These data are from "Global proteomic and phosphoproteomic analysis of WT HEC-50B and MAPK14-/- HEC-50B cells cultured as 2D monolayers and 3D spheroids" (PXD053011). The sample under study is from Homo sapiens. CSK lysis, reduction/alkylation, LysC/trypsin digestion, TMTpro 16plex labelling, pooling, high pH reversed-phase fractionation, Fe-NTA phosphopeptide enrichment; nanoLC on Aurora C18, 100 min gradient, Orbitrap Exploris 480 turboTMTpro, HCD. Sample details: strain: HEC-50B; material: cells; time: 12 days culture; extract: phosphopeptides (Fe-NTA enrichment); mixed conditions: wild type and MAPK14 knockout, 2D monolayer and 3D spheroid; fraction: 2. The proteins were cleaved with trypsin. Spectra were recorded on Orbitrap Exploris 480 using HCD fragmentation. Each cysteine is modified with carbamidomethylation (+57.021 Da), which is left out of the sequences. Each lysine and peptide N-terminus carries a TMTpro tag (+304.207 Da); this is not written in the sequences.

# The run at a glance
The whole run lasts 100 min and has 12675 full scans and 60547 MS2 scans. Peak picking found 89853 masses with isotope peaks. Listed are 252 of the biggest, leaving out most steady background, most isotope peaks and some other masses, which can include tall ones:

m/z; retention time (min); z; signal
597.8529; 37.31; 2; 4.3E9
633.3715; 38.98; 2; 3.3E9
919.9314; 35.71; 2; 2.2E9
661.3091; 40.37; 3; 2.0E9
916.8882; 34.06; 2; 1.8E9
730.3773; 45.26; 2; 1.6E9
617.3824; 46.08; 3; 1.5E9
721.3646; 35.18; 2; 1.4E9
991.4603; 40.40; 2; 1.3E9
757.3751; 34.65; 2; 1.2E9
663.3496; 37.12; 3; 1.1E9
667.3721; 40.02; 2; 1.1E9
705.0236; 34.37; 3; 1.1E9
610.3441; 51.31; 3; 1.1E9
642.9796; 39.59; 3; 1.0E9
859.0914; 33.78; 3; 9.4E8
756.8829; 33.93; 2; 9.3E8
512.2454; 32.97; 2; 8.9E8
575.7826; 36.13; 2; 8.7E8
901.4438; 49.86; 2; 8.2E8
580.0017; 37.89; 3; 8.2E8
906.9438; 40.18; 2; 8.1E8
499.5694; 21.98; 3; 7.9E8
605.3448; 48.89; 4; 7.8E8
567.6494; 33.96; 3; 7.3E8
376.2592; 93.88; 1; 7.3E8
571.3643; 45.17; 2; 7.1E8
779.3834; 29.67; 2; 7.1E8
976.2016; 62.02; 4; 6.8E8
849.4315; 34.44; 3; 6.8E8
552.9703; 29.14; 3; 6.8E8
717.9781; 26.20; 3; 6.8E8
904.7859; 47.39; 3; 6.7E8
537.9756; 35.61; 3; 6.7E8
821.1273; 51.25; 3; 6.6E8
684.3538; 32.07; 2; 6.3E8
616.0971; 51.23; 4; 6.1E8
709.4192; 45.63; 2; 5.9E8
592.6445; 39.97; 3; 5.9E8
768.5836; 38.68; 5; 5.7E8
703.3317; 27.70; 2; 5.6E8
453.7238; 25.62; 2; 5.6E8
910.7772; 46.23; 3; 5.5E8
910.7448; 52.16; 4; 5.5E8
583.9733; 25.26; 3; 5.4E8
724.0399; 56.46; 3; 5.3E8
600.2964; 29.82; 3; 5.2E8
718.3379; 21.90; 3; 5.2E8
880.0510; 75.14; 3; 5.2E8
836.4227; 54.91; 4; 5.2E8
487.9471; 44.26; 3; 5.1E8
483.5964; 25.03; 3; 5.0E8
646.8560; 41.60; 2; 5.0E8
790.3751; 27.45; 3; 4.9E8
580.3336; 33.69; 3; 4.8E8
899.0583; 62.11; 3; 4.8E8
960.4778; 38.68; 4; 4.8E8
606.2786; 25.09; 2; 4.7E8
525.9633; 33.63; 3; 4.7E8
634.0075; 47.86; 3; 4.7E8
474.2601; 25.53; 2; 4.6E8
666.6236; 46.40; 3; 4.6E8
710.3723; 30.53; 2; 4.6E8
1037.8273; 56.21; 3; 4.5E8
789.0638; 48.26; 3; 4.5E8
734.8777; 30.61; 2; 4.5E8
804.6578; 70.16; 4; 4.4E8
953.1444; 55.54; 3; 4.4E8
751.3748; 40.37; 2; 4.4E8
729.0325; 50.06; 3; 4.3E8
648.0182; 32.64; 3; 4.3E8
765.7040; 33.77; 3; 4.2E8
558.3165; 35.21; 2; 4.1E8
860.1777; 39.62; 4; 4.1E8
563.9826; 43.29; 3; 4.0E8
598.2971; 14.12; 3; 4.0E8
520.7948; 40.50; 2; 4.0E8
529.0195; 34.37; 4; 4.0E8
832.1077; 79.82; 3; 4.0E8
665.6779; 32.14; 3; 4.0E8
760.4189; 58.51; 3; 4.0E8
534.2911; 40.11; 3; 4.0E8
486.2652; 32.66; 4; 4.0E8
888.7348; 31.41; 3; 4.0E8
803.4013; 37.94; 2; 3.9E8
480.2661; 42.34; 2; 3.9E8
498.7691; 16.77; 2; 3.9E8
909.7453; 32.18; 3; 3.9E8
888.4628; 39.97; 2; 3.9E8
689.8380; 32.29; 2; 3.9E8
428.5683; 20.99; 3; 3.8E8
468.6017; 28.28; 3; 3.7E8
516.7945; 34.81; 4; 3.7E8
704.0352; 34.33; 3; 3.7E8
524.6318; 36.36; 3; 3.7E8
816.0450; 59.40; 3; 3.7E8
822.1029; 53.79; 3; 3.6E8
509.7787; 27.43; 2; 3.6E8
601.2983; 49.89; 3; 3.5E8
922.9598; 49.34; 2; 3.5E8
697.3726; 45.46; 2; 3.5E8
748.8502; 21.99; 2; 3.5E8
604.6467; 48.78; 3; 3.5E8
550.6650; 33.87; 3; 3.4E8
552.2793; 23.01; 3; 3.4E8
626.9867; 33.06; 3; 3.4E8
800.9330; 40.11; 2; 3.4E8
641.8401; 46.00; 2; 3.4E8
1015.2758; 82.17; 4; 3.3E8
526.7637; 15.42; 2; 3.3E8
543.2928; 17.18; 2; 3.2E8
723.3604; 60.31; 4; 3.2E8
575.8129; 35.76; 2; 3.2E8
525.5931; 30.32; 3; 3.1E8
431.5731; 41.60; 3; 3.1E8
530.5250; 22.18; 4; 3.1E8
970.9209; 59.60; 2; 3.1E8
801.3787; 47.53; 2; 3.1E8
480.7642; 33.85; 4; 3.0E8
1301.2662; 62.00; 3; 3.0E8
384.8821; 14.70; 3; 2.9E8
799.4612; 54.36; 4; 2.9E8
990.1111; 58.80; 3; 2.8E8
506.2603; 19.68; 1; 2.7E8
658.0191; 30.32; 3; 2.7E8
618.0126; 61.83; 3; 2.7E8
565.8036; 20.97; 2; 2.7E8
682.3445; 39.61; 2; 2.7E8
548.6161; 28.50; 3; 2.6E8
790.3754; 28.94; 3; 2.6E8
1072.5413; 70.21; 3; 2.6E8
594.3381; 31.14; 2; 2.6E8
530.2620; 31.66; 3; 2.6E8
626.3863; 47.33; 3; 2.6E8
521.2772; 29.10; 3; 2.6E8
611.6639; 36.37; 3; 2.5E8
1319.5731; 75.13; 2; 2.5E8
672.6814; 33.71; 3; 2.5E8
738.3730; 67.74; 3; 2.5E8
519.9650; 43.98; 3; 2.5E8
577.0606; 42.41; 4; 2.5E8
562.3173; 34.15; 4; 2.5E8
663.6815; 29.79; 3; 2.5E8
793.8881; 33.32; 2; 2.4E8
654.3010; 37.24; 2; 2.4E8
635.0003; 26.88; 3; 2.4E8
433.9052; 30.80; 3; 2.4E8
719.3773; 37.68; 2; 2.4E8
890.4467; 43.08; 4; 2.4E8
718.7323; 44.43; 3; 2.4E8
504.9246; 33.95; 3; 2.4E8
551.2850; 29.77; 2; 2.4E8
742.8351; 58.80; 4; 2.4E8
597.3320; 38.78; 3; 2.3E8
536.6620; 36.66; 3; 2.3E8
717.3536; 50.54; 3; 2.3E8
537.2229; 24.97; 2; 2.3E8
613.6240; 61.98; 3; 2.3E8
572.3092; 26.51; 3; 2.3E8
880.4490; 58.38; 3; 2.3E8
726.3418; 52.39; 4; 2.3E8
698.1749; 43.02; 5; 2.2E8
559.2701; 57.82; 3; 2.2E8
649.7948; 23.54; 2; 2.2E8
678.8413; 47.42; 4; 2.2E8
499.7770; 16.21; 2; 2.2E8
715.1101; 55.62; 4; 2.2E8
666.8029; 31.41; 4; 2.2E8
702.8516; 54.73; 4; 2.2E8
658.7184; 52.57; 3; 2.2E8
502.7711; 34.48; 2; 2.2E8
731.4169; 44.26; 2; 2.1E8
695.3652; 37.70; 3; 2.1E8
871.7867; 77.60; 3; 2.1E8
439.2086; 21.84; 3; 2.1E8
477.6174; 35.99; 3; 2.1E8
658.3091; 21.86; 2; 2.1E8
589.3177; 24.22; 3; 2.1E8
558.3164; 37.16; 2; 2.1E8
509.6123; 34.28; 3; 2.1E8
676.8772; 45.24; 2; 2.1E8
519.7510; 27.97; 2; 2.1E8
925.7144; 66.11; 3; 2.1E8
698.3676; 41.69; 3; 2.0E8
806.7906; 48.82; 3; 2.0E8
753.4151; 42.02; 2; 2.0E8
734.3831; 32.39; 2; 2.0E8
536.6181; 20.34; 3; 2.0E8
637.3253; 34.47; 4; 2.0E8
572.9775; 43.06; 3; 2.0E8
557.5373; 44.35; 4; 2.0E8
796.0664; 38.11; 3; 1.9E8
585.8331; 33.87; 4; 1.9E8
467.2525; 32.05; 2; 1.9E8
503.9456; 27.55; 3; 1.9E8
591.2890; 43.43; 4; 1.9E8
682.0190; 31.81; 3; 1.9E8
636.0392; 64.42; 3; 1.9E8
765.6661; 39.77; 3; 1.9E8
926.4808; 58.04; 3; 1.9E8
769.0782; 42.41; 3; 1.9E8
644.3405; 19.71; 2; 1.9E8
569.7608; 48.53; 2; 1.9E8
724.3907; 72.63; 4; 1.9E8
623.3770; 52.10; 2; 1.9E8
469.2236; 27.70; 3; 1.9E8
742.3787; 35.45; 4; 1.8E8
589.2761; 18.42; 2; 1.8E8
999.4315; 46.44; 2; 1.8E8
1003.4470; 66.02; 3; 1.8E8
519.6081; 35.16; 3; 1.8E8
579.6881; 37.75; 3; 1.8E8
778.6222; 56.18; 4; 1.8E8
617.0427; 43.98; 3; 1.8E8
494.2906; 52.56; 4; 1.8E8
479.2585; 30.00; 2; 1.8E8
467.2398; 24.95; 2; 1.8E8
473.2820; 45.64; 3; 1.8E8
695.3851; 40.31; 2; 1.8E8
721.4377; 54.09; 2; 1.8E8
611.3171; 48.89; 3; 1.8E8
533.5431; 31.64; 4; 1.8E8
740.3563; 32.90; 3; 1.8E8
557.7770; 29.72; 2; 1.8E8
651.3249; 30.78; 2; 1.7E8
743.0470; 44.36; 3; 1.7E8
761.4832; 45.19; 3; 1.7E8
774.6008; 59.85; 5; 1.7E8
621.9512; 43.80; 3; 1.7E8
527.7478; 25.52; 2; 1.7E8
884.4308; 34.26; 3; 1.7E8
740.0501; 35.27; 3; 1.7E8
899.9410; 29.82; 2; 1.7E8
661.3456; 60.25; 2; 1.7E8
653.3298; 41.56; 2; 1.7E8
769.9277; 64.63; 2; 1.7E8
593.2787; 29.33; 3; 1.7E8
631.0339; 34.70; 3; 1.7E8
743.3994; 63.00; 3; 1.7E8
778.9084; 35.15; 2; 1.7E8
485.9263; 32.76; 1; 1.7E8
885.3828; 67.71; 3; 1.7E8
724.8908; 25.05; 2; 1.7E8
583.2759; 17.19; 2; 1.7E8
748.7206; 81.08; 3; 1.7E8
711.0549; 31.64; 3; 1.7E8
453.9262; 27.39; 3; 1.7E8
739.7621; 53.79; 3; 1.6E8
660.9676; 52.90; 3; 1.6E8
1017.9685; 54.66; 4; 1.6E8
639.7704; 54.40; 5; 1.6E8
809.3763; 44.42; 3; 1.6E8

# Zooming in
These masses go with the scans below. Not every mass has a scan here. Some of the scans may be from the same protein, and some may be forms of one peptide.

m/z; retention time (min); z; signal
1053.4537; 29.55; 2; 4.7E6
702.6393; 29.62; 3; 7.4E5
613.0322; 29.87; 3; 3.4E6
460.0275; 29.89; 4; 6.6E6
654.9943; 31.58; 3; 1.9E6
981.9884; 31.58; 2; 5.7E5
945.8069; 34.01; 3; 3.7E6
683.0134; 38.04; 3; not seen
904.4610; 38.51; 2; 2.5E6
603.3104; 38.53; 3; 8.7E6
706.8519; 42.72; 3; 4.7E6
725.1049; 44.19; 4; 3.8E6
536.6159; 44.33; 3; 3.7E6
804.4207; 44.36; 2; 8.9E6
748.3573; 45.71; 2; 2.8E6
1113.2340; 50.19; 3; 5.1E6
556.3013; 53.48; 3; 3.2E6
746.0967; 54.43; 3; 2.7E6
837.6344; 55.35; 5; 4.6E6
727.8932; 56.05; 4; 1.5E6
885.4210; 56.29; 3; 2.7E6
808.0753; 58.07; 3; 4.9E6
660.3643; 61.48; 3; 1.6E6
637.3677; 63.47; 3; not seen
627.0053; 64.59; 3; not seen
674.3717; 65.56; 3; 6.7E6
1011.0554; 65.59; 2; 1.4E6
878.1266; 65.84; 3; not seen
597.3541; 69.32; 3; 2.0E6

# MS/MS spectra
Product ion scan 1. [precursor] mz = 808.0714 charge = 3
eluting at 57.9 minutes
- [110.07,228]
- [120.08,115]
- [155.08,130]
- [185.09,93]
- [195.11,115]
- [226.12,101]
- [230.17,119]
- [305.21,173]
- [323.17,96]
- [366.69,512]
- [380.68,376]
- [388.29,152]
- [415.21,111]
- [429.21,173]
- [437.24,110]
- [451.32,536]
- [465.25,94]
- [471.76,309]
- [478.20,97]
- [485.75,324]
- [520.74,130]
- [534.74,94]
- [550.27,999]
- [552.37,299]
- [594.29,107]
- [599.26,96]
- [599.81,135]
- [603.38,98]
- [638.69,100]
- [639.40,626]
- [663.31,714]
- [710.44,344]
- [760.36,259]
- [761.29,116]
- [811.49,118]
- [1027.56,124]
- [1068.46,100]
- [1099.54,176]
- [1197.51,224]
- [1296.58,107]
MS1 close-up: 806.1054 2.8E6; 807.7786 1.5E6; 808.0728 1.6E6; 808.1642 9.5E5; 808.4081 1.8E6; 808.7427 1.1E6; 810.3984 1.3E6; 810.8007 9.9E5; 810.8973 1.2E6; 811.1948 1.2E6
Assigned peaks: 451.32 = y1 +K | 552.37 = y2 +T | 639.40 = y3 +S | 710.44 = y4 +A | 811.49 = y5 +T | 1027.56 = y7 +DT | 465.25 = b1 +C | 594.29 = b2 +E | 761.29 = b3 +S[+79.9663] | 1068.46 = b6 +PPL | 1197.51 = b7 +E | 1296.58 = b8 +V | 663.31 = b3-H3PO4 | 760.36 = b4-H3PO4 | 1099.54 = b7-H3PO4 | 195.11 = int(PP) | 437.24 = int(PPLE) | 305.21 = cleaved tag
ID: CES[+79.9663]PPLEVVDTTASTK - very high, 99%
Source protein: Proliferation marker protein Ki-67 (MKI67, P46013)

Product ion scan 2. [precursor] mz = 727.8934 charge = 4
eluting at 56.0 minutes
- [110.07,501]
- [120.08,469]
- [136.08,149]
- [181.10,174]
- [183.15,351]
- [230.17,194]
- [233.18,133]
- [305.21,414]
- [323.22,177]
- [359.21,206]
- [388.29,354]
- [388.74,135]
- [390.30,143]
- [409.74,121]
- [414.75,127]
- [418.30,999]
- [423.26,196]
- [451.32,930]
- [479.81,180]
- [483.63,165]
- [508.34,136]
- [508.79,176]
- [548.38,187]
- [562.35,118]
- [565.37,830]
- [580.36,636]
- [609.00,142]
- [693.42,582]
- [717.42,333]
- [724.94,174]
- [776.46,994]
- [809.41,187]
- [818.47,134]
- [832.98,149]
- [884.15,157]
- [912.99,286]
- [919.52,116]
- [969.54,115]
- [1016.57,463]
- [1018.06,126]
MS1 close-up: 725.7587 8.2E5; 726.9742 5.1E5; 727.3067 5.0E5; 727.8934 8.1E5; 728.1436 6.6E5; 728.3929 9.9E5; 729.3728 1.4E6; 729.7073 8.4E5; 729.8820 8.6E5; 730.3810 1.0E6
Assigned peaks: 451.32 = y1 +K | 580.36 = y2 +E | 717.42 = y3 +H | 359.21 = y3^2 | 818.47 = y4 +T | 409.74 = y4^2 | 919.52 = y5 +T | 1016.57 = y6 +P | 508.79 = y6^2 | 724.94 = y7^2 +K | 483.63 = y7^3 | 832.98 = y9^2 +TD | 912.99 = y10^2 +C | 609.00 = y10^3 | 1018.06 = y12^2 +PI | 418.30 = b1 +L | 565.37 = b2 +F | 693.42 = b3 +Q | 562.35 = y2-H2O | 776.46 = b4-H3PO4 | 390.30 = a1 | 809.41 = int(CTDK) | 110.07 = H immonium | 120.08 = F immonium | 305.21 = cleaved tag
ID: LFQT[+79.9663]PICTDKPTTHEK - very high, 99%
Source protein: Proliferation marker protein Ki-67 (MKI67, P46013)

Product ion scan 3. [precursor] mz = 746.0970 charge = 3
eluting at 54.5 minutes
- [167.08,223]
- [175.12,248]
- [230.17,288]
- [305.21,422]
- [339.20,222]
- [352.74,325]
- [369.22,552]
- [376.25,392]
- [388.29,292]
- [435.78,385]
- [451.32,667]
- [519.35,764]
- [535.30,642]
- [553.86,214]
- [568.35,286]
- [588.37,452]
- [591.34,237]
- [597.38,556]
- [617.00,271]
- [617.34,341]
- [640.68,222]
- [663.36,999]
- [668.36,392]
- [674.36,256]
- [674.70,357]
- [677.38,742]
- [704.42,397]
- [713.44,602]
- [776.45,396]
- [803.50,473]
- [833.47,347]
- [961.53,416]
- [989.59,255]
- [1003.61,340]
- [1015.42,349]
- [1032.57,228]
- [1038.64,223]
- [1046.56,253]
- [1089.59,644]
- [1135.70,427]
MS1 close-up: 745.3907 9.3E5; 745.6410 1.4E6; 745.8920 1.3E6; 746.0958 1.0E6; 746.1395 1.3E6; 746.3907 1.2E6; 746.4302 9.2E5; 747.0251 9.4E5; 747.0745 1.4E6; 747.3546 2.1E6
Assigned peaks: 451.32 = y1 +K | 352.74 = y3^2 +PR | 617.34 = y8^2 | 376.25 = b1 +A | 591.34 = b3 +QS | 704.42 = b4 +L | 803.50 = b5 +V | 1003.61 = b7 +IS | 435.78 = y5-H3PO4^2 | 1038.64 = y7-H3PO4 | 1135.70 = y8-H3PO4 | 568.35 = y8-H3PO4^2 | 713.44 = parent-H3PO4^3 | 305.21 = cleaved tag
ID: AQSLVISPPAPS[+79.9663]PRK - very high, 99%
Source protein: Proliferation marker protein Ki-67 (MKI67, P46013)

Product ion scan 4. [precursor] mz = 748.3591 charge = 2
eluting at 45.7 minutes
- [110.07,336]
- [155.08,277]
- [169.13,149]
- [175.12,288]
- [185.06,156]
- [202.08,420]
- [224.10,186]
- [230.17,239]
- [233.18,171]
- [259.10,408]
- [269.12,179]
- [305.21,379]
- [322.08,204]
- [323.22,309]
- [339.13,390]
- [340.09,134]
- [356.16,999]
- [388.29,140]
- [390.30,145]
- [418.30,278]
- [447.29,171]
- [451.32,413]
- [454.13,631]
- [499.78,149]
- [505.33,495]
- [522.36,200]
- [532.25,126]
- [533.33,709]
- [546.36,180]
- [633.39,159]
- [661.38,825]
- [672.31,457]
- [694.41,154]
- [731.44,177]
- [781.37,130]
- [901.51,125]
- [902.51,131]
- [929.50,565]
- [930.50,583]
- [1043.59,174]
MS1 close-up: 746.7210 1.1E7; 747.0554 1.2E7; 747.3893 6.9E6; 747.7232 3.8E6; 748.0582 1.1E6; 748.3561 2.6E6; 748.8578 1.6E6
Assigned peaks: 454.13 = y4 | 418.30 = b1 +L | 533.33 = b2 +D | 661.38 = b3 +Q | 929.50 = b6 +PGN | 202.08 = y2-H3PO4 | 259.10 = y3-H3PO4 | 356.16 = y4-H3PO4 | 390.30 = a1 | 505.33 = a2 | 633.39 = a3 | 901.51 = a6 | 155.08 = int(PG) | 269.12 = int(PGN) | 322.08 = int(PGS[+79.9663]) | 305.21 = cleaved tag | 902.51 = a6 iso1 | 930.50 = b6 iso1
ID: LDQPGNLPGS[+79.9663]N - very high, 99%
Source protein: Proliferation marker protein Ki-67 (MKI67, P46013)

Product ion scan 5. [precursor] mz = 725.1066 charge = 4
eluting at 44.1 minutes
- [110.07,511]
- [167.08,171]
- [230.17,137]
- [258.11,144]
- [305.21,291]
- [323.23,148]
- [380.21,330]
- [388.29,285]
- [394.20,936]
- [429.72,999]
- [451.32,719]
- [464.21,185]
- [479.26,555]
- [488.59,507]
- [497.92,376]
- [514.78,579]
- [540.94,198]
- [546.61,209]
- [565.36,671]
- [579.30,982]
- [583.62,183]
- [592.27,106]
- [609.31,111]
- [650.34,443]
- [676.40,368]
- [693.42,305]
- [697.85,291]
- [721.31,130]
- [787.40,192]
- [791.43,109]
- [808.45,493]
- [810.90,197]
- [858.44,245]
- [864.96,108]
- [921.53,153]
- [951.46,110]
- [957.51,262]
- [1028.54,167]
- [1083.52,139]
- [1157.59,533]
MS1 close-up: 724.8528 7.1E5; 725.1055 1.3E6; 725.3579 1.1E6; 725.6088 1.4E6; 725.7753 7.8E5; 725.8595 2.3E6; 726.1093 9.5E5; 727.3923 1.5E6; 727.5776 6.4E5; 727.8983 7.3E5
Assigned peaks: 451.32 = y1 +K | 565.36 = y2 +N | 693.42 = y3 +Q | 808.45 = y4 +D | 921.53 = y5 +L | 650.34 = b5 | 787.40 = b6 +H | 394.20 = b6^2 | 858.44 = b7 +A | 429.72 = b7^2 | 957.51 = b8 +V | 479.26 = b8^2 | 1028.54 = b9 +A | 514.78 = b9^2 | 1157.59 = b10 +E | 579.30 = b10^2 | 676.40 = y3-NH3 | 791.43 = y4-NH3 | 697.85 = b13-H3PO4^2 | 810.90 = b15-H3PO4^2 | 258.11 = int(EQ) | 110.07 = H immonium | 305.21 = cleaved tag
ID: SGGSGHAVAEPAS[+79.9663]PEQELDQNK via the M+1 peak - very high, 98%
Source protein: Proliferation marker protein Ki-67 (MKI67, P46013)

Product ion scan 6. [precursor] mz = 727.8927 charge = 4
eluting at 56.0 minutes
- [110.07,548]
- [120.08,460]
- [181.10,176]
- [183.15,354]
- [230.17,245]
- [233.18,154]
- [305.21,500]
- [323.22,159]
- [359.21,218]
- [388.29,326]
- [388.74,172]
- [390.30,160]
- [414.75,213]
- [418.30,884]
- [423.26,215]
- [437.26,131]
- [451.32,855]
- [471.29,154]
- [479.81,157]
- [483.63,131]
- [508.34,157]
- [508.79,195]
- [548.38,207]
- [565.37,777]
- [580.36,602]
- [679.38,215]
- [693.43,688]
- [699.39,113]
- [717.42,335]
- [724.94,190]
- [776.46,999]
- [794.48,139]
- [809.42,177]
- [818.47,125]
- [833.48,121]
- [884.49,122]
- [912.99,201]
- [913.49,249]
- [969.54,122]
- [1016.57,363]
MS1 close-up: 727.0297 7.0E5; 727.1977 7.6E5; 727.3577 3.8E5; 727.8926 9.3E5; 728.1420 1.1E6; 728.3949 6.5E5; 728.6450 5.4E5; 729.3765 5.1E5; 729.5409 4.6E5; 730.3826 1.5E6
The same precursor as scan 2 and at about the same time. Recurring here: that scan's y3, y3^2, y4, y6, y6^2, y7^2, y7^3 and y10^2.
Assigned peaks: 451.32 = y1 +K | 580.36 = y2 +E | 717.42 = y3 +H | 359.21 = y3^2 | 818.47 = y4 +T | 1016.57 = y6 +PT | 508.79 = y6^2 | 724.94 = y7^2 +K | 483.63 = y7^3 | 912.99 = y10^2 +CTD | 969.54 = y11^2 +I | 418.30 = b1 +L | 565.37 = b2 +F | 693.43 = b3 +Q | 776.46 = b4-H3PO4 | 390.30 = a1 | 110.07 = H immonium | 120.08 = F immonium | 305.21 = cleaved tag | 913.49 = y10^2 iso1
ID: LFQT[+79.9663]PICTDKPTTHEK - very high, 98%
Source protein: Proliferation marker protein Ki-67 (MKI67, P46013)

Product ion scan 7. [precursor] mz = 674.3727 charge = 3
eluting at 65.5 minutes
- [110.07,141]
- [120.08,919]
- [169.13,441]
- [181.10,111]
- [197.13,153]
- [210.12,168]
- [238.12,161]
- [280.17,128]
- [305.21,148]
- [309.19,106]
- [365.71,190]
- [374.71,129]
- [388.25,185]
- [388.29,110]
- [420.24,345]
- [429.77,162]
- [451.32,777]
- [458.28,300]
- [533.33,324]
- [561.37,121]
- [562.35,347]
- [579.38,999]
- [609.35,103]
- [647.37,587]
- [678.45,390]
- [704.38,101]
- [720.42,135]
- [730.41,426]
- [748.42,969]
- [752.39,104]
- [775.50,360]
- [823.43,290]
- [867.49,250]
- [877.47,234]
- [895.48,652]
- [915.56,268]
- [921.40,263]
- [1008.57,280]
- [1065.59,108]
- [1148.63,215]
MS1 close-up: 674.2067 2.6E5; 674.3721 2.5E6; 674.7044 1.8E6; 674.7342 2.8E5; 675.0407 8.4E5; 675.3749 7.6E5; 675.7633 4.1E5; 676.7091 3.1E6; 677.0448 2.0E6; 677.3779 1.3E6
Assigned peaks: 451.32 = y1 +K | 579.38 = y2 +Q | 678.45 = y3 +V | 775.50 = y4 +P | 388.25 = y4^2 | 420.24 = b1 +D | 533.33 = b2 +I | 647.37 = b3 +N | 748.42 = b4 +T | 895.48 = b5 +F | 1008.57 = b6 +L | 1065.59 = b7 +G | 561.37 = y2-H2O | 562.35 = y2-NH3 | 429.77 = y5-H3PO4^2 | 915.56 = y6-H3PO4 | 458.28 = y6-H3PO4^2 | 730.41 = b4-H2O | 877.47 = b5-H2O | 1148.63 = b8-H3PO4 | 720.42 = a4 | 867.49 = a5 | 169.13 = int(PV-CO) | 197.13 = int(PV) | 120.08 = F immonium | 305.21 = cleaved tag
ID: DINTFLGT[+79.9663]PVQK - very high, 99%
Source protein: Proliferation marker protein Ki-67 (MKI67, P46013)

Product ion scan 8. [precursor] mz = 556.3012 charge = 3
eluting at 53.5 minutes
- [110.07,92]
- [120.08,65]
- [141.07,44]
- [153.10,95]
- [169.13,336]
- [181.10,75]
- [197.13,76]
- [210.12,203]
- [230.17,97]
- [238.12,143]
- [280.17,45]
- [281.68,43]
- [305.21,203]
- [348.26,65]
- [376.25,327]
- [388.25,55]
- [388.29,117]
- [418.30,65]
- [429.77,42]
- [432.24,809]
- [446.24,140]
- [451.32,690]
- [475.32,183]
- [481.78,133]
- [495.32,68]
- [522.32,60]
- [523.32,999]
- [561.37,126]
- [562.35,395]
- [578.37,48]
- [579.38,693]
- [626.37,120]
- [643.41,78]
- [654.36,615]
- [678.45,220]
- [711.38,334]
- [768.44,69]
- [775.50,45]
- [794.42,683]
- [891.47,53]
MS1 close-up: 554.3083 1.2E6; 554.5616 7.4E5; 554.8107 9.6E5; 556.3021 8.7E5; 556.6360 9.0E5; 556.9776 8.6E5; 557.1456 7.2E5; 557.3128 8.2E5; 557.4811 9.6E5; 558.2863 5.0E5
Assigned peaks: 451.32 = y1 +K | 579.38 = y2 +Q | 678.45 = y3 +V | 775.50 = y4 +P | 388.25 = y4^2 | 376.25 = b1 +A | 523.32 = b2 +F | 654.36 = b3 +M | 711.38 = b4 +G | 561.37 = y2-H2O | 562.35 = y2-NH3 | 281.68 = y2-NH3^2 | 429.77 = y5-H3PO4^2 | 794.42 = b5-H3PO4 | 891.47 = b6-H3PO4 | 348.26 = a1 | 495.32 = a2 | 626.37 = a3 | 169.13 = int(PV-CO) | 197.13 = int(PV) | 120.08 = F immonium | 305.21 = cleaved tag
ID: AFMGT[+79.9663]PVQK - very high, 99%
Source protein: Proliferation marker protein Ki-67 (MKI67, P46013)

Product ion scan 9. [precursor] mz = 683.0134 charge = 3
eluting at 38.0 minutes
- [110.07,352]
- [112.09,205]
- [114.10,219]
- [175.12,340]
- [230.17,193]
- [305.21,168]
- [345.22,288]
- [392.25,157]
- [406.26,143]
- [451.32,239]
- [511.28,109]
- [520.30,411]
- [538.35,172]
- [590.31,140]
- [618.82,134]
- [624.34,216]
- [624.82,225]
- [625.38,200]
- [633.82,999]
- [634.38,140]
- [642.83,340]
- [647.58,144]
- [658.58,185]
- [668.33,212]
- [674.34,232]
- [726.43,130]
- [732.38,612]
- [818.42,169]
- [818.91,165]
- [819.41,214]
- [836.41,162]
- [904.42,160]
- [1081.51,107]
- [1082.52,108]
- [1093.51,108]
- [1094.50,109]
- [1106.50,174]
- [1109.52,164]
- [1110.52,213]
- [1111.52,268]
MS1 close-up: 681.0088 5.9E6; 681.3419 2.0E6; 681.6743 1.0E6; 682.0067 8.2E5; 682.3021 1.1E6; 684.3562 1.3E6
Assigned peaks: 451.32 = y1 +K | 538.35 = y2 +S | 625.38 = y3 +S | 726.43 = y4 +T | 392.25 = b1 +S | 520.30 = b2 +Q | 732.38 = b4 +PD | 511.28 = y7-H3PO4^2 | 305.21 = cleaved tag
ID: SQPDPVDT[+79.9663]PTSSK - very high, 99%
Source protein: Proliferation marker protein Ki-67 (MKI67, P46013)

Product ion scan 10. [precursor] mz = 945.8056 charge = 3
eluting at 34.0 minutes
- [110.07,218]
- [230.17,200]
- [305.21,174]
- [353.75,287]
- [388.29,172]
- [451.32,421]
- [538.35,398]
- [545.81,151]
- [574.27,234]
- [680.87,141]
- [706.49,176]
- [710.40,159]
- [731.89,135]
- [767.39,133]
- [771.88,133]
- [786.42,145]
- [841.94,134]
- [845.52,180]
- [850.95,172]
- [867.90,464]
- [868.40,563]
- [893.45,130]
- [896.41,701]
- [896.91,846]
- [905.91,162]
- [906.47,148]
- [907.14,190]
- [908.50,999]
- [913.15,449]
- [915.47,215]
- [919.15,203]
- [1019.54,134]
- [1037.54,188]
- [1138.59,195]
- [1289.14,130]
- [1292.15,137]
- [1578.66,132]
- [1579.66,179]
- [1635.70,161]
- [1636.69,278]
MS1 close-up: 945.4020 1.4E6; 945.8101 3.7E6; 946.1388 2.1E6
Assigned peaks: 451.32 = y1 +K | 538.35 = y2 +S | 710.40 = y4 +GD | 908.50 = y6 +PT | 1037.54 = y7 +E | 1138.59 = y8 +T | 1019.54 = y7-H2O | 845.52 = b5-H3PO4 | 731.89 = b11-H3PO4^2 | 771.88 = b11-H2O^2 | 850.95 = b13-H3PO4^2 | 915.47 = b14-H3PO4^2 | 913.15 = parent-H3PO4^3 | 110.07 = H immonium | 305.21 = cleaved tag
ID: LTRTS[+79.9663]GETTQTHTEPTGDSK - very low, 30%; LT[+79.9663]RTSGETTQTHTEPTGDSK - very low, 10%; LTRTSGETTQT[+79.9663]HTEPTGDSK - very low, 10%; LTRTSGET[+79.9663]TQTHTEPTGDSK - very low, 10%
Same sequence; the site is what is uncertain.
Source protein: Proliferation marker protein Ki-67 (MKI67, P46013), if the peptide is right

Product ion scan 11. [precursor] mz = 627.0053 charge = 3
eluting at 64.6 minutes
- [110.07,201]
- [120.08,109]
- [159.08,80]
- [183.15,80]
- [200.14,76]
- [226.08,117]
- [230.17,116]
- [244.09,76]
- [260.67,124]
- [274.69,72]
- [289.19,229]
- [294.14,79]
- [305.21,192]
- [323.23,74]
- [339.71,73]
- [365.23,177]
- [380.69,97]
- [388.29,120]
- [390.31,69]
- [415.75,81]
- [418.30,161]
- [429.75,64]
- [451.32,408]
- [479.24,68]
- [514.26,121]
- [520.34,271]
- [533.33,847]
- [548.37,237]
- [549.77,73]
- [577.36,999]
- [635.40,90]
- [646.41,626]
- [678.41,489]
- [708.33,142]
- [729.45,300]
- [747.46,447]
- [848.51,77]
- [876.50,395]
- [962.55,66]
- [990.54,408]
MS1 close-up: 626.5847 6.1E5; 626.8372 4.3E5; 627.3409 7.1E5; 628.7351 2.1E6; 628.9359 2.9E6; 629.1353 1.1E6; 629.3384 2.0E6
Assigned peaks: 451.32 = y1 +K | 418.30 = b1 +L | 533.33 = b2 +D | 646.41 = b3 +L | 747.46 = b4 +T | 876.50 = b5 +E | 990.54 = b6 +N | 520.34 = y2-H3PO4 | 260.67 = y2-H3PO4^2 | 577.36 = y3-H3PO4 | 289.19 = y3-H3PO4^2 | 678.41 = y4-H3PO4 | 339.71 = y4-H3PO4^2 | 729.45 = b4-H2O | 390.31 = a1 | 848.51 = a5 | 962.55 = a6 | 159.08 = int(TG) | 226.08 = int(EN-H2O) | 244.09 = int(EN) | 305.21 = cleaved tag
ID: LDLTENLTGS[+79.9663]K - very high, 99%
Source protein: Proliferation marker protein Ki-67 (MKI67, P46013)

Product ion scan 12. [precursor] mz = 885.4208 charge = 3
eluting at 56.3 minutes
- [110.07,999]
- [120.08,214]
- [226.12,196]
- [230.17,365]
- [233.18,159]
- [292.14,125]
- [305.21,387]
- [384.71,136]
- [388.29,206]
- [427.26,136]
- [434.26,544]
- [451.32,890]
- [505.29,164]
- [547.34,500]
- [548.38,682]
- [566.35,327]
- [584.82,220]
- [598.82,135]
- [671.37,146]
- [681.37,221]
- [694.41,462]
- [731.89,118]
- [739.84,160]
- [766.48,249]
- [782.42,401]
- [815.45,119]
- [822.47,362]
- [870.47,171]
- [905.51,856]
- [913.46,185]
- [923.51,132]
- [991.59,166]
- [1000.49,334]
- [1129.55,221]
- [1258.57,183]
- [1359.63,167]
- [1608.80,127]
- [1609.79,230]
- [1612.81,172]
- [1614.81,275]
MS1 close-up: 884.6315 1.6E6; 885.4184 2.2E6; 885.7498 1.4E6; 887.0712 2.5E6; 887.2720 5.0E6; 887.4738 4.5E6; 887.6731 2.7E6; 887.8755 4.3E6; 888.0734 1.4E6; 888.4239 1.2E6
Assigned peaks: 451.32 = y1 +K | 566.35 = y2 +D | 681.37 = y3 +D | 782.42 = y4 +T | 913.46 = y5 +M | 1000.49 = y6 +S | 1129.55 = y7 +E | 1258.57 = y8 +E | 1359.63 = y9 +T | 434.26 = b1 +E | 547.34 = b2 +L | 694.41 = b3 +F | 822.47 = b4 +Q | 739.84 = y10-H2O^2 | 905.51 = b5-H3PO4 | 598.82 = b8-H3PO4^2 | 292.14 = int(PGH) | 110.07 = H immonium | 120.08 = F immonium | 305.21 = cleaved tag
ID: ELFQT[+79.9663]PGHTEESMTDDK via the M+1 peak - high, 85%; ELFQTPGHT[+79.9663]EESMTDDK via the M+1 peak - very low, 10%
Same sequence; the site is what is uncertain.
Source protein: Proliferation marker protein Ki-67 (MKI67, P46013)

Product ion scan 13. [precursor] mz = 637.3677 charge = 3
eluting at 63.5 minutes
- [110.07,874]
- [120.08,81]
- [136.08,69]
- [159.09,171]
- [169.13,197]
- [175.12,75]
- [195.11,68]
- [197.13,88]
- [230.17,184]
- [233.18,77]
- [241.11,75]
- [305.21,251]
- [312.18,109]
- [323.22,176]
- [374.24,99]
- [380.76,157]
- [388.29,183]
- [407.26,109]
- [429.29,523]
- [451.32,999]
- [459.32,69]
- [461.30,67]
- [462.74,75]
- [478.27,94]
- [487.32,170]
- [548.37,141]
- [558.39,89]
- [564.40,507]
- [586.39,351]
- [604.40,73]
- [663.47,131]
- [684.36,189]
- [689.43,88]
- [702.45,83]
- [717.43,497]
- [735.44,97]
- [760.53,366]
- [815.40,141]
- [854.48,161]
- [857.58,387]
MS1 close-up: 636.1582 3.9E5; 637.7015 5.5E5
Assigned peaks: 451.32 = y1 +K | 564.40 = y2 +L | 663.47 = y3 +V | 760.53 = y4 +P | 380.76 = y4^2 | 857.58 = y5 +P | 429.29 = y5^2 | 684.36 = b3 +S[+79.9663]LV | 815.40 = b4 +M | 487.32 = b2-H3PO4 | 586.39 = b3-H3PO4 | 717.43 = b4-H3PO4 | 854.48 = b5-H3PO4 | 478.27 = b6-H3PO4^2 | 169.13 = int(PV-CO) | 195.11 = int(PP) | 197.13 = int(PV) | 407.26 = int(PPVL) | 110.07 = H immonium | 305.21 = cleaved tag
ID: S[+79.9663]LVMHTPPVLK - very high, 99%
Source protein: Proliferation marker protein Ki-67 (MKI67, P46013)

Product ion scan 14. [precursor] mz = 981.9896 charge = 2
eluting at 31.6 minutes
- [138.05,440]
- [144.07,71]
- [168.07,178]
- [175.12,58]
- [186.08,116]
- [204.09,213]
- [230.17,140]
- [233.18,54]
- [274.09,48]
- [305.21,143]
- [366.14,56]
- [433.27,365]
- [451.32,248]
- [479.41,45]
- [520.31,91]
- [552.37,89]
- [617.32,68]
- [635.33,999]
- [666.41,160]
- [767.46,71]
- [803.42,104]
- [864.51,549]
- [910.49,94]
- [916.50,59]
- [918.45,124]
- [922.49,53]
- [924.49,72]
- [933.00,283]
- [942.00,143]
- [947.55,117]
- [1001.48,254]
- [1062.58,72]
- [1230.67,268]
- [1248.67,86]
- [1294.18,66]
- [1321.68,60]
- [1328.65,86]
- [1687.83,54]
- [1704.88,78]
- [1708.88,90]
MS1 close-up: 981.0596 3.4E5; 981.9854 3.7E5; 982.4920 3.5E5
Assigned peaks: 451.32 = y1 +K | 552.37 = y2 +T | 666.41 = y3 +N | 767.46 = y4 +T | 864.51 = y5 +P | 1328.65 = y9 | 433.27 = b1 +Q | 520.31 = b2 +S | 635.33 = b3 +D | 803.42 = b5 +PA | 918.45 = b6 +D | 947.55 = y6-H3PO4 | 1062.58 = y7-H3PO4 | 1230.67 = y9-H3PO4 | 617.32 = b3-H2O | 1001.48 = b7-H3PO4 | 933.00 = parent-H3PO4^2 | 305.21 = cleaved tag
ID: QSDPADT[+79.9663]PTNTK - very high, 99%
Source protein: Proliferation marker protein Ki-67 (MKI67, P46013)

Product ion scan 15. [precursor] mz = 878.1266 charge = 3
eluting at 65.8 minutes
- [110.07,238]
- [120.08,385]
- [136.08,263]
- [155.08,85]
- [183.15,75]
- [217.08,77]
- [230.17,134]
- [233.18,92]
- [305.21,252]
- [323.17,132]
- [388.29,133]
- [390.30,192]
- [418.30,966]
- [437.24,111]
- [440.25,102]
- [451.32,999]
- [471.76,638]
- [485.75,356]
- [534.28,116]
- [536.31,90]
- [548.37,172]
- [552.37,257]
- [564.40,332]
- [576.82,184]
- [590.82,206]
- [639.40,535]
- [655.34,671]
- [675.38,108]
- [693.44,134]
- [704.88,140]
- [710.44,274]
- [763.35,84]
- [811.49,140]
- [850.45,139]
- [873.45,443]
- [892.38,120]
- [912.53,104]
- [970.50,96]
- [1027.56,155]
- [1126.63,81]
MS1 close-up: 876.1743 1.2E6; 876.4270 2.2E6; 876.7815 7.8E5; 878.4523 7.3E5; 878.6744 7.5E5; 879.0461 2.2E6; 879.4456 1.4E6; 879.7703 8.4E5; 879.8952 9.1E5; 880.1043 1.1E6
Against scan 1, this peptide measures about 210.17 Da heavier. The peaks in common include that scan's y1, y2, y3, y4, y5 and y7.
Assigned peaks: 451.32 = y1 +K | 552.37 = y2 +T | 639.40 = y3 +S | 710.44 = y4 +A | 811.49 = y5 +T | 912.53 = y6 +T | 1027.56 = y7 +D | 1126.63 = y8 +V | 418.30 = b1 +I | 675.38 = b3 +PC | 873.45 = b5-H3PO4 | 970.50 = b6-H3PO4 | 390.30 = a1 | 217.08 = int(DT) | 536.31 = int(PPLEV) | 305.21 = cleaved tag
ID: IPCES[+79.9663]PPLEVVDTTASTK - high, 90%
Source protein: Proliferation marker protein Ki-67 (MKI67, P46013)

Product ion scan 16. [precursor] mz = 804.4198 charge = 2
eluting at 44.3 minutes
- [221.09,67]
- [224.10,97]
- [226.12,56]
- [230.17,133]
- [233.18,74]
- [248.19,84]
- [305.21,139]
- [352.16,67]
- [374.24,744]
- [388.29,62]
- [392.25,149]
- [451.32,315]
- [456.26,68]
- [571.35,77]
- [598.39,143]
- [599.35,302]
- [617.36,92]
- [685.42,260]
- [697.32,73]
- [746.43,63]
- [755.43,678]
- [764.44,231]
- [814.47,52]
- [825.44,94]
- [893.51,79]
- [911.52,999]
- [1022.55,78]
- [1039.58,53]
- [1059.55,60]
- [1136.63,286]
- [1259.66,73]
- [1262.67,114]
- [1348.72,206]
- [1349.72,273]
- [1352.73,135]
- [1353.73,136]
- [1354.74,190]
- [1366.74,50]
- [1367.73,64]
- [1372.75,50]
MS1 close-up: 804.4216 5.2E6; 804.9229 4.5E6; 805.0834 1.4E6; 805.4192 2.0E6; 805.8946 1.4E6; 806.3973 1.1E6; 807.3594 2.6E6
Assigned peaks: 451.32 = y1 +K | 598.39 = y2 +F | 685.42 = y3 +S | 814.47 = y4 +E | 911.52 = y5 +P | 456.26 = y5^2 | 1039.58 = y6 +Q | 1136.63 = y7 +P | 697.32 = b3 +S[+79.9663]PQ | 893.51 = y5-H2O | 1022.55 = y6-NH3 | 599.35 = b3-H3PO4 | 825.44 = b5-H3PO4 | 1059.55 = b7-H3PO4 | 755.43 = parent-H3PO4^2 | 226.12 = int(PQ) | 305.21 = cleaved tag
ID: S[+79.9663]PQPESFK - very high, 99%
Source protein: Proliferation marker protein Ki-67 (MKI67, P46013)

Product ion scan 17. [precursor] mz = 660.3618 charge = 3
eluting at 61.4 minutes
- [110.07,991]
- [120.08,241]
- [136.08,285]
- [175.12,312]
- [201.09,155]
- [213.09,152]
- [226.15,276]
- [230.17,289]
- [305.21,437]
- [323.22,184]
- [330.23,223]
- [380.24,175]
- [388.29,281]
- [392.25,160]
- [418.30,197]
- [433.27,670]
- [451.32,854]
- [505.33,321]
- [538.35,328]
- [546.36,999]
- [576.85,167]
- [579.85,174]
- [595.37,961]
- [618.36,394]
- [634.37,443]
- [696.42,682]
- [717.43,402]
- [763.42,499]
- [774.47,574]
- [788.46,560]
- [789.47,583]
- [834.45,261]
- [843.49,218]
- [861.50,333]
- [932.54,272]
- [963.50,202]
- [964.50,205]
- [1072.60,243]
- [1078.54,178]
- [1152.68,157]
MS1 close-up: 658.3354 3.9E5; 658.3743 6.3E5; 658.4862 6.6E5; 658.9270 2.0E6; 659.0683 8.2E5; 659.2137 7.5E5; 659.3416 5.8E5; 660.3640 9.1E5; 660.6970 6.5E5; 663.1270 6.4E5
Assigned peaks: 451.32 = y1 +K | 538.35 = y2 +S | 595.37 = y3 +G | 696.42 = y4 +T | 433.27 = b1 +Q | 546.36 = b2 +I | 774.47 = b4 +LD | 861.50 = b5 +S | 932.54 = b6 +A | 843.49 = b5-H2O | 1072.60 = b8-H3PO4 | 305.21 = cleaved tag
ID: QILDSAAS[+79.9663]LTGSK - very high, 98%
Source protein: Proliferation marker protein Ki-67 (MKI67, P46013)
Probably mixed in: TVEEAENIAVTSGVVR/3 at m/z 660.03, with 175.12 = y1 | 505.33 = b2 | 618.36 = y6 | 634.37 = b3 | 717.43 = y7 | 763.42 = b4 | 788.46 = y8 | 834.45 = b5 | 963.50 = b6

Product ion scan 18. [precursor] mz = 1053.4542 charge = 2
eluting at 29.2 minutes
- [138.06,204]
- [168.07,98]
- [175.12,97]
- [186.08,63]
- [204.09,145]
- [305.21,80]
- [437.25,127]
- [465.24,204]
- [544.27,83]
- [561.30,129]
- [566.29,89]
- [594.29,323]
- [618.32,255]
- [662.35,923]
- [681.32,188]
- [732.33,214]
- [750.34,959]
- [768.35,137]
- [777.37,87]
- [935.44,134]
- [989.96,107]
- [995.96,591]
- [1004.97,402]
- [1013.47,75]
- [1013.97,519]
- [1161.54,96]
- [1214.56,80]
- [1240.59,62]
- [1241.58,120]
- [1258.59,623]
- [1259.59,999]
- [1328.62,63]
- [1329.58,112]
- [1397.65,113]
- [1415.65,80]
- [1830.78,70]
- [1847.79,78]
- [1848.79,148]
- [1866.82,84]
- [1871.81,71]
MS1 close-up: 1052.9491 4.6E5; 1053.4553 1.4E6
Assigned peaks: 175.12 = y1 +R | 561.30 = y5 | 662.35 = y6 +T | 777.37 = y7 +D | 935.44 = y9 +SA | 1161.54 = y11 +PE | 1258.59 = y12 +P | 465.24 = b1 +C | 594.29 = b2 +E | 681.32 = b3 +S | 544.27 = y5-NH3 | 1240.59 = y12-H2O | 1241.58 = y12-NH3 | 750.34 = b4-H3PO4 | 437.25 = a1 | 566.29 = a2 | 305.21 = cleaved tag
ID: CESS[+79.9663]PPESADTPTSTR - very high, 99%
Source protein: Proliferation marker protein Ki-67 (MKI67, P46013)

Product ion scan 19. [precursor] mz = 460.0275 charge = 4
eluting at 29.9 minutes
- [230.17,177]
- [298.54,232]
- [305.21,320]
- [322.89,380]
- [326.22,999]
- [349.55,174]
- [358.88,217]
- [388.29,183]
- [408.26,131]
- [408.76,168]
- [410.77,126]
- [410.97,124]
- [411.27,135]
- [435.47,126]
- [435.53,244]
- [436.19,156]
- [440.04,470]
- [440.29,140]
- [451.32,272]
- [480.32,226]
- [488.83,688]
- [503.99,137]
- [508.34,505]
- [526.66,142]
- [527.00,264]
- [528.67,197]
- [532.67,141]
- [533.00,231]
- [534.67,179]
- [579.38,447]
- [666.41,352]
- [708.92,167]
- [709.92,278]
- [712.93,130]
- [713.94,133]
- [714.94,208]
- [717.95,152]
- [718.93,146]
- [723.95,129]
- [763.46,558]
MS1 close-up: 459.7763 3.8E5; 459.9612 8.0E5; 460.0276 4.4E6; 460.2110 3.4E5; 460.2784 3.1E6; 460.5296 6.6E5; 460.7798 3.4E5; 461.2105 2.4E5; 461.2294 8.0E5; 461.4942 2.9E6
Assigned peaks: 451.32 = y1 +K | 508.34 = y2 +G | 579.38 = y3 +A | 666.41 = y4 +S | 763.46 = y5 +P | 298.54 = b2^3 +KR | 358.88 = b3^3 +T[+79.9663] | 488.83 = b3-H3PO4^2 | 435.53 = parent-H3PO4^4 | 305.21 = cleaved tag
ID: KRT[+79.9663]PSAGK - very high, 99%
Source protein: Proliferation marker protein Ki-67 (MKI67, P46013)

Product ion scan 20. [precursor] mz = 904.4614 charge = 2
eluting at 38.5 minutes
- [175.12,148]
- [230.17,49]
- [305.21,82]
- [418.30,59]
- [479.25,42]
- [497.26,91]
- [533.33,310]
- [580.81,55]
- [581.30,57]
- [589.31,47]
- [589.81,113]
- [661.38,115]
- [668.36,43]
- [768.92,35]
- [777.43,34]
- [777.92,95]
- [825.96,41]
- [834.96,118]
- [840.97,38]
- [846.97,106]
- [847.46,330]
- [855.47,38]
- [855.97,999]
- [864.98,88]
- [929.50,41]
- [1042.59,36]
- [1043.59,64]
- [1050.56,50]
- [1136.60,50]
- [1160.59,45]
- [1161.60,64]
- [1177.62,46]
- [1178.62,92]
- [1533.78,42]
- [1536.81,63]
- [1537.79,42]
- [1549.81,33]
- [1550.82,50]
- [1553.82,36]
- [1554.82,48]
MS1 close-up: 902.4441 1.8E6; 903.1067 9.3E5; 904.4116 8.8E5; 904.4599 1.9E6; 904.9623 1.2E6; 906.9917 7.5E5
Against scan 4, the neutral mass is about 312.20 Da heavier. Recurring here: that scan's b1, b2, b3 and b6.
Assigned peaks: 175.12 = y1 +R | 418.30 = b1 +L | 533.33 = b2 +D | 661.38 = b3 +Q | 929.50 = b6 +PGN | 1042.59 = b7 +L | 668.36 = y6-H3PO4 | 1177.62 = y11-H3PO4 | 589.31 = y11-H3PO4^2 | 855.47 = parent-H3PO4^2 | 305.21 = cleaved tag
ID: LDQPGNLPGS[+79.9663]NRR - very high, 99%
Source protein: Proliferation marker protein Ki-67 (MKI67, P46013)

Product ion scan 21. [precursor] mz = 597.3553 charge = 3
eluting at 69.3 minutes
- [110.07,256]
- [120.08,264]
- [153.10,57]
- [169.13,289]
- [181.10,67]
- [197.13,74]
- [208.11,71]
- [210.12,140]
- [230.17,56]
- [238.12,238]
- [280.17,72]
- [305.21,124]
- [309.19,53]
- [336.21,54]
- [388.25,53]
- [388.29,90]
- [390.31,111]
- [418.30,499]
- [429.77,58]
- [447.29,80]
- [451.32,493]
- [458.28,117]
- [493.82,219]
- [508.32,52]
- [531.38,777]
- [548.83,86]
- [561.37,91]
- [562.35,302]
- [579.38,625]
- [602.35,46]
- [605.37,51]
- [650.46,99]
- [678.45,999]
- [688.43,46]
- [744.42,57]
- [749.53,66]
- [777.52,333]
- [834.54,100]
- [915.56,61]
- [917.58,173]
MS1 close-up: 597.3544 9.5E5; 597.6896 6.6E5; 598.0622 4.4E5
Assigned peaks: 451.32 = y1 +K | 579.38 = y2 +Q | 388.25 = y4^2 +PV | 418.30 = b1 +I | 531.38 = b2 +I | 678.45 = b3 +F | 777.52 = b4 +V | 834.54 = b5 +G | 561.37 = y2-H2O | 562.35 = y2-NH3 | 429.77 = y5-H3PO4^2 | 915.56 = y6-H3PO4 | 458.28 = y6-H3PO4^2 | 917.58 = b6-H3PO4 | 390.31 = a1 | 650.46 = a3 | 749.53 = a4 | 169.13 = int(PV-CO) | 197.13 = int(PV) | 120.08 = F immonium | 305.21 = cleaved tag
ID: IIFVGT[+79.9663]PVQK - very high, 99%
Source protein: Proliferation marker protein Ki-67 (MKI67, P46013)

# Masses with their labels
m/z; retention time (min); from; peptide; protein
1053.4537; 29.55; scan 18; CESS[+79.9663]PPESADTPTSTR; MKI67
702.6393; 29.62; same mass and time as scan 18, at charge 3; CESS[+79.9663]PPESADTPTSTR; MKI67
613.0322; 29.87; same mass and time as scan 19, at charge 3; KRT[+79.9663]PSAGK; MKI67
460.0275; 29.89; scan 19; KRT[+79.9663]PSAGK; MKI67
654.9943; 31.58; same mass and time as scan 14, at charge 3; QSDPADT[+79.9663]PTNTK; MKI67
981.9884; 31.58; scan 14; QSDPADT[+79.9663]PTNTK; MKI67
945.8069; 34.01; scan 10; LTRTS[+79.9663]GETTQTHTEPTGDSK (only a guess); MKI67, if the peptide is right
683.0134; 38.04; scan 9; SQPDPVDT[+79.9663]PTSSK; MKI67
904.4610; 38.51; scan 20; LDQPGNLPGS[+79.9663]NRR; MKI67
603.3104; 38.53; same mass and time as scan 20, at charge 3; LDQPGNLPGS[+79.9663]NRR; MKI67
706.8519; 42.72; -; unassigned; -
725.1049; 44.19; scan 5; SGGSGHAVAEPAS[+79.9663]PEQELDQNK via the M+1 peak; MKI67
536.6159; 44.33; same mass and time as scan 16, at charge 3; S[+79.9663]PQPESFK; MKI67
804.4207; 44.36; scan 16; S[+79.9663]PQPESFK; MKI67
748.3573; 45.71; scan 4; LDQPGNLPGS[+79.9663]N; MKI67
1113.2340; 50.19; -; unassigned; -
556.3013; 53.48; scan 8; AFMGT[+79.9663]PVQK; MKI67
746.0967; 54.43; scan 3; AQSLVISPPAPS[+79.9663]PRK; MKI67
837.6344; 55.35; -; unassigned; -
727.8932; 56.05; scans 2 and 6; LFQT[+79.9663]PICTDKPTTHEK; MKI67
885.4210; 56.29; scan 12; ELFQT[+79.9663]PGHTEESMTDDK via the M+1 peak (site uncertain); MKI67
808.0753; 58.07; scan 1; CES[+79.9663]PPLEVVDTTASTK; MKI67
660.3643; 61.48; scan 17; QILDSAAS[+79.9663]LTGSK; MKI67
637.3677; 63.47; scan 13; S[+79.9663]LVMHTPPVLK; MKI67
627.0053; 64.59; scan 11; LDLTENLTGS[+79.9663]K; MKI67
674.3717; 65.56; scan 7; DINTFLGT[+79.9663]PVQK; MKI67
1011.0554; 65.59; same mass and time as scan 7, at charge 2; DINTFLGT[+79.9663]PVQK; MKI67
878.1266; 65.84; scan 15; IPCES[+79.9663]PPLEVVDTTASTK; MKI67
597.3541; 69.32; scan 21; IIFVGT[+79.9663]PVQK; MKI67

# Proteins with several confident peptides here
- Scans 1, 2, 3, 4, 5, 6, 7, 8, 9, 11, 12, 13, 14, 15, 16, 17, 18, 19, 20 and 21: 19 peptides of Proliferation marker protein Ki-67 (MKI67, P46013). These scans cover residues 296-317, 538-548, 573-587, 1189-1197, 1310-1330, 1373-1388, 1496-1508, 1529-1536, 1682-1694, 1794-1818, 1863-1874, 1959-1975, 2200-2215, 2466-2473 and 2704-2721 of its 3256 residues. Scan 10 may belong here too.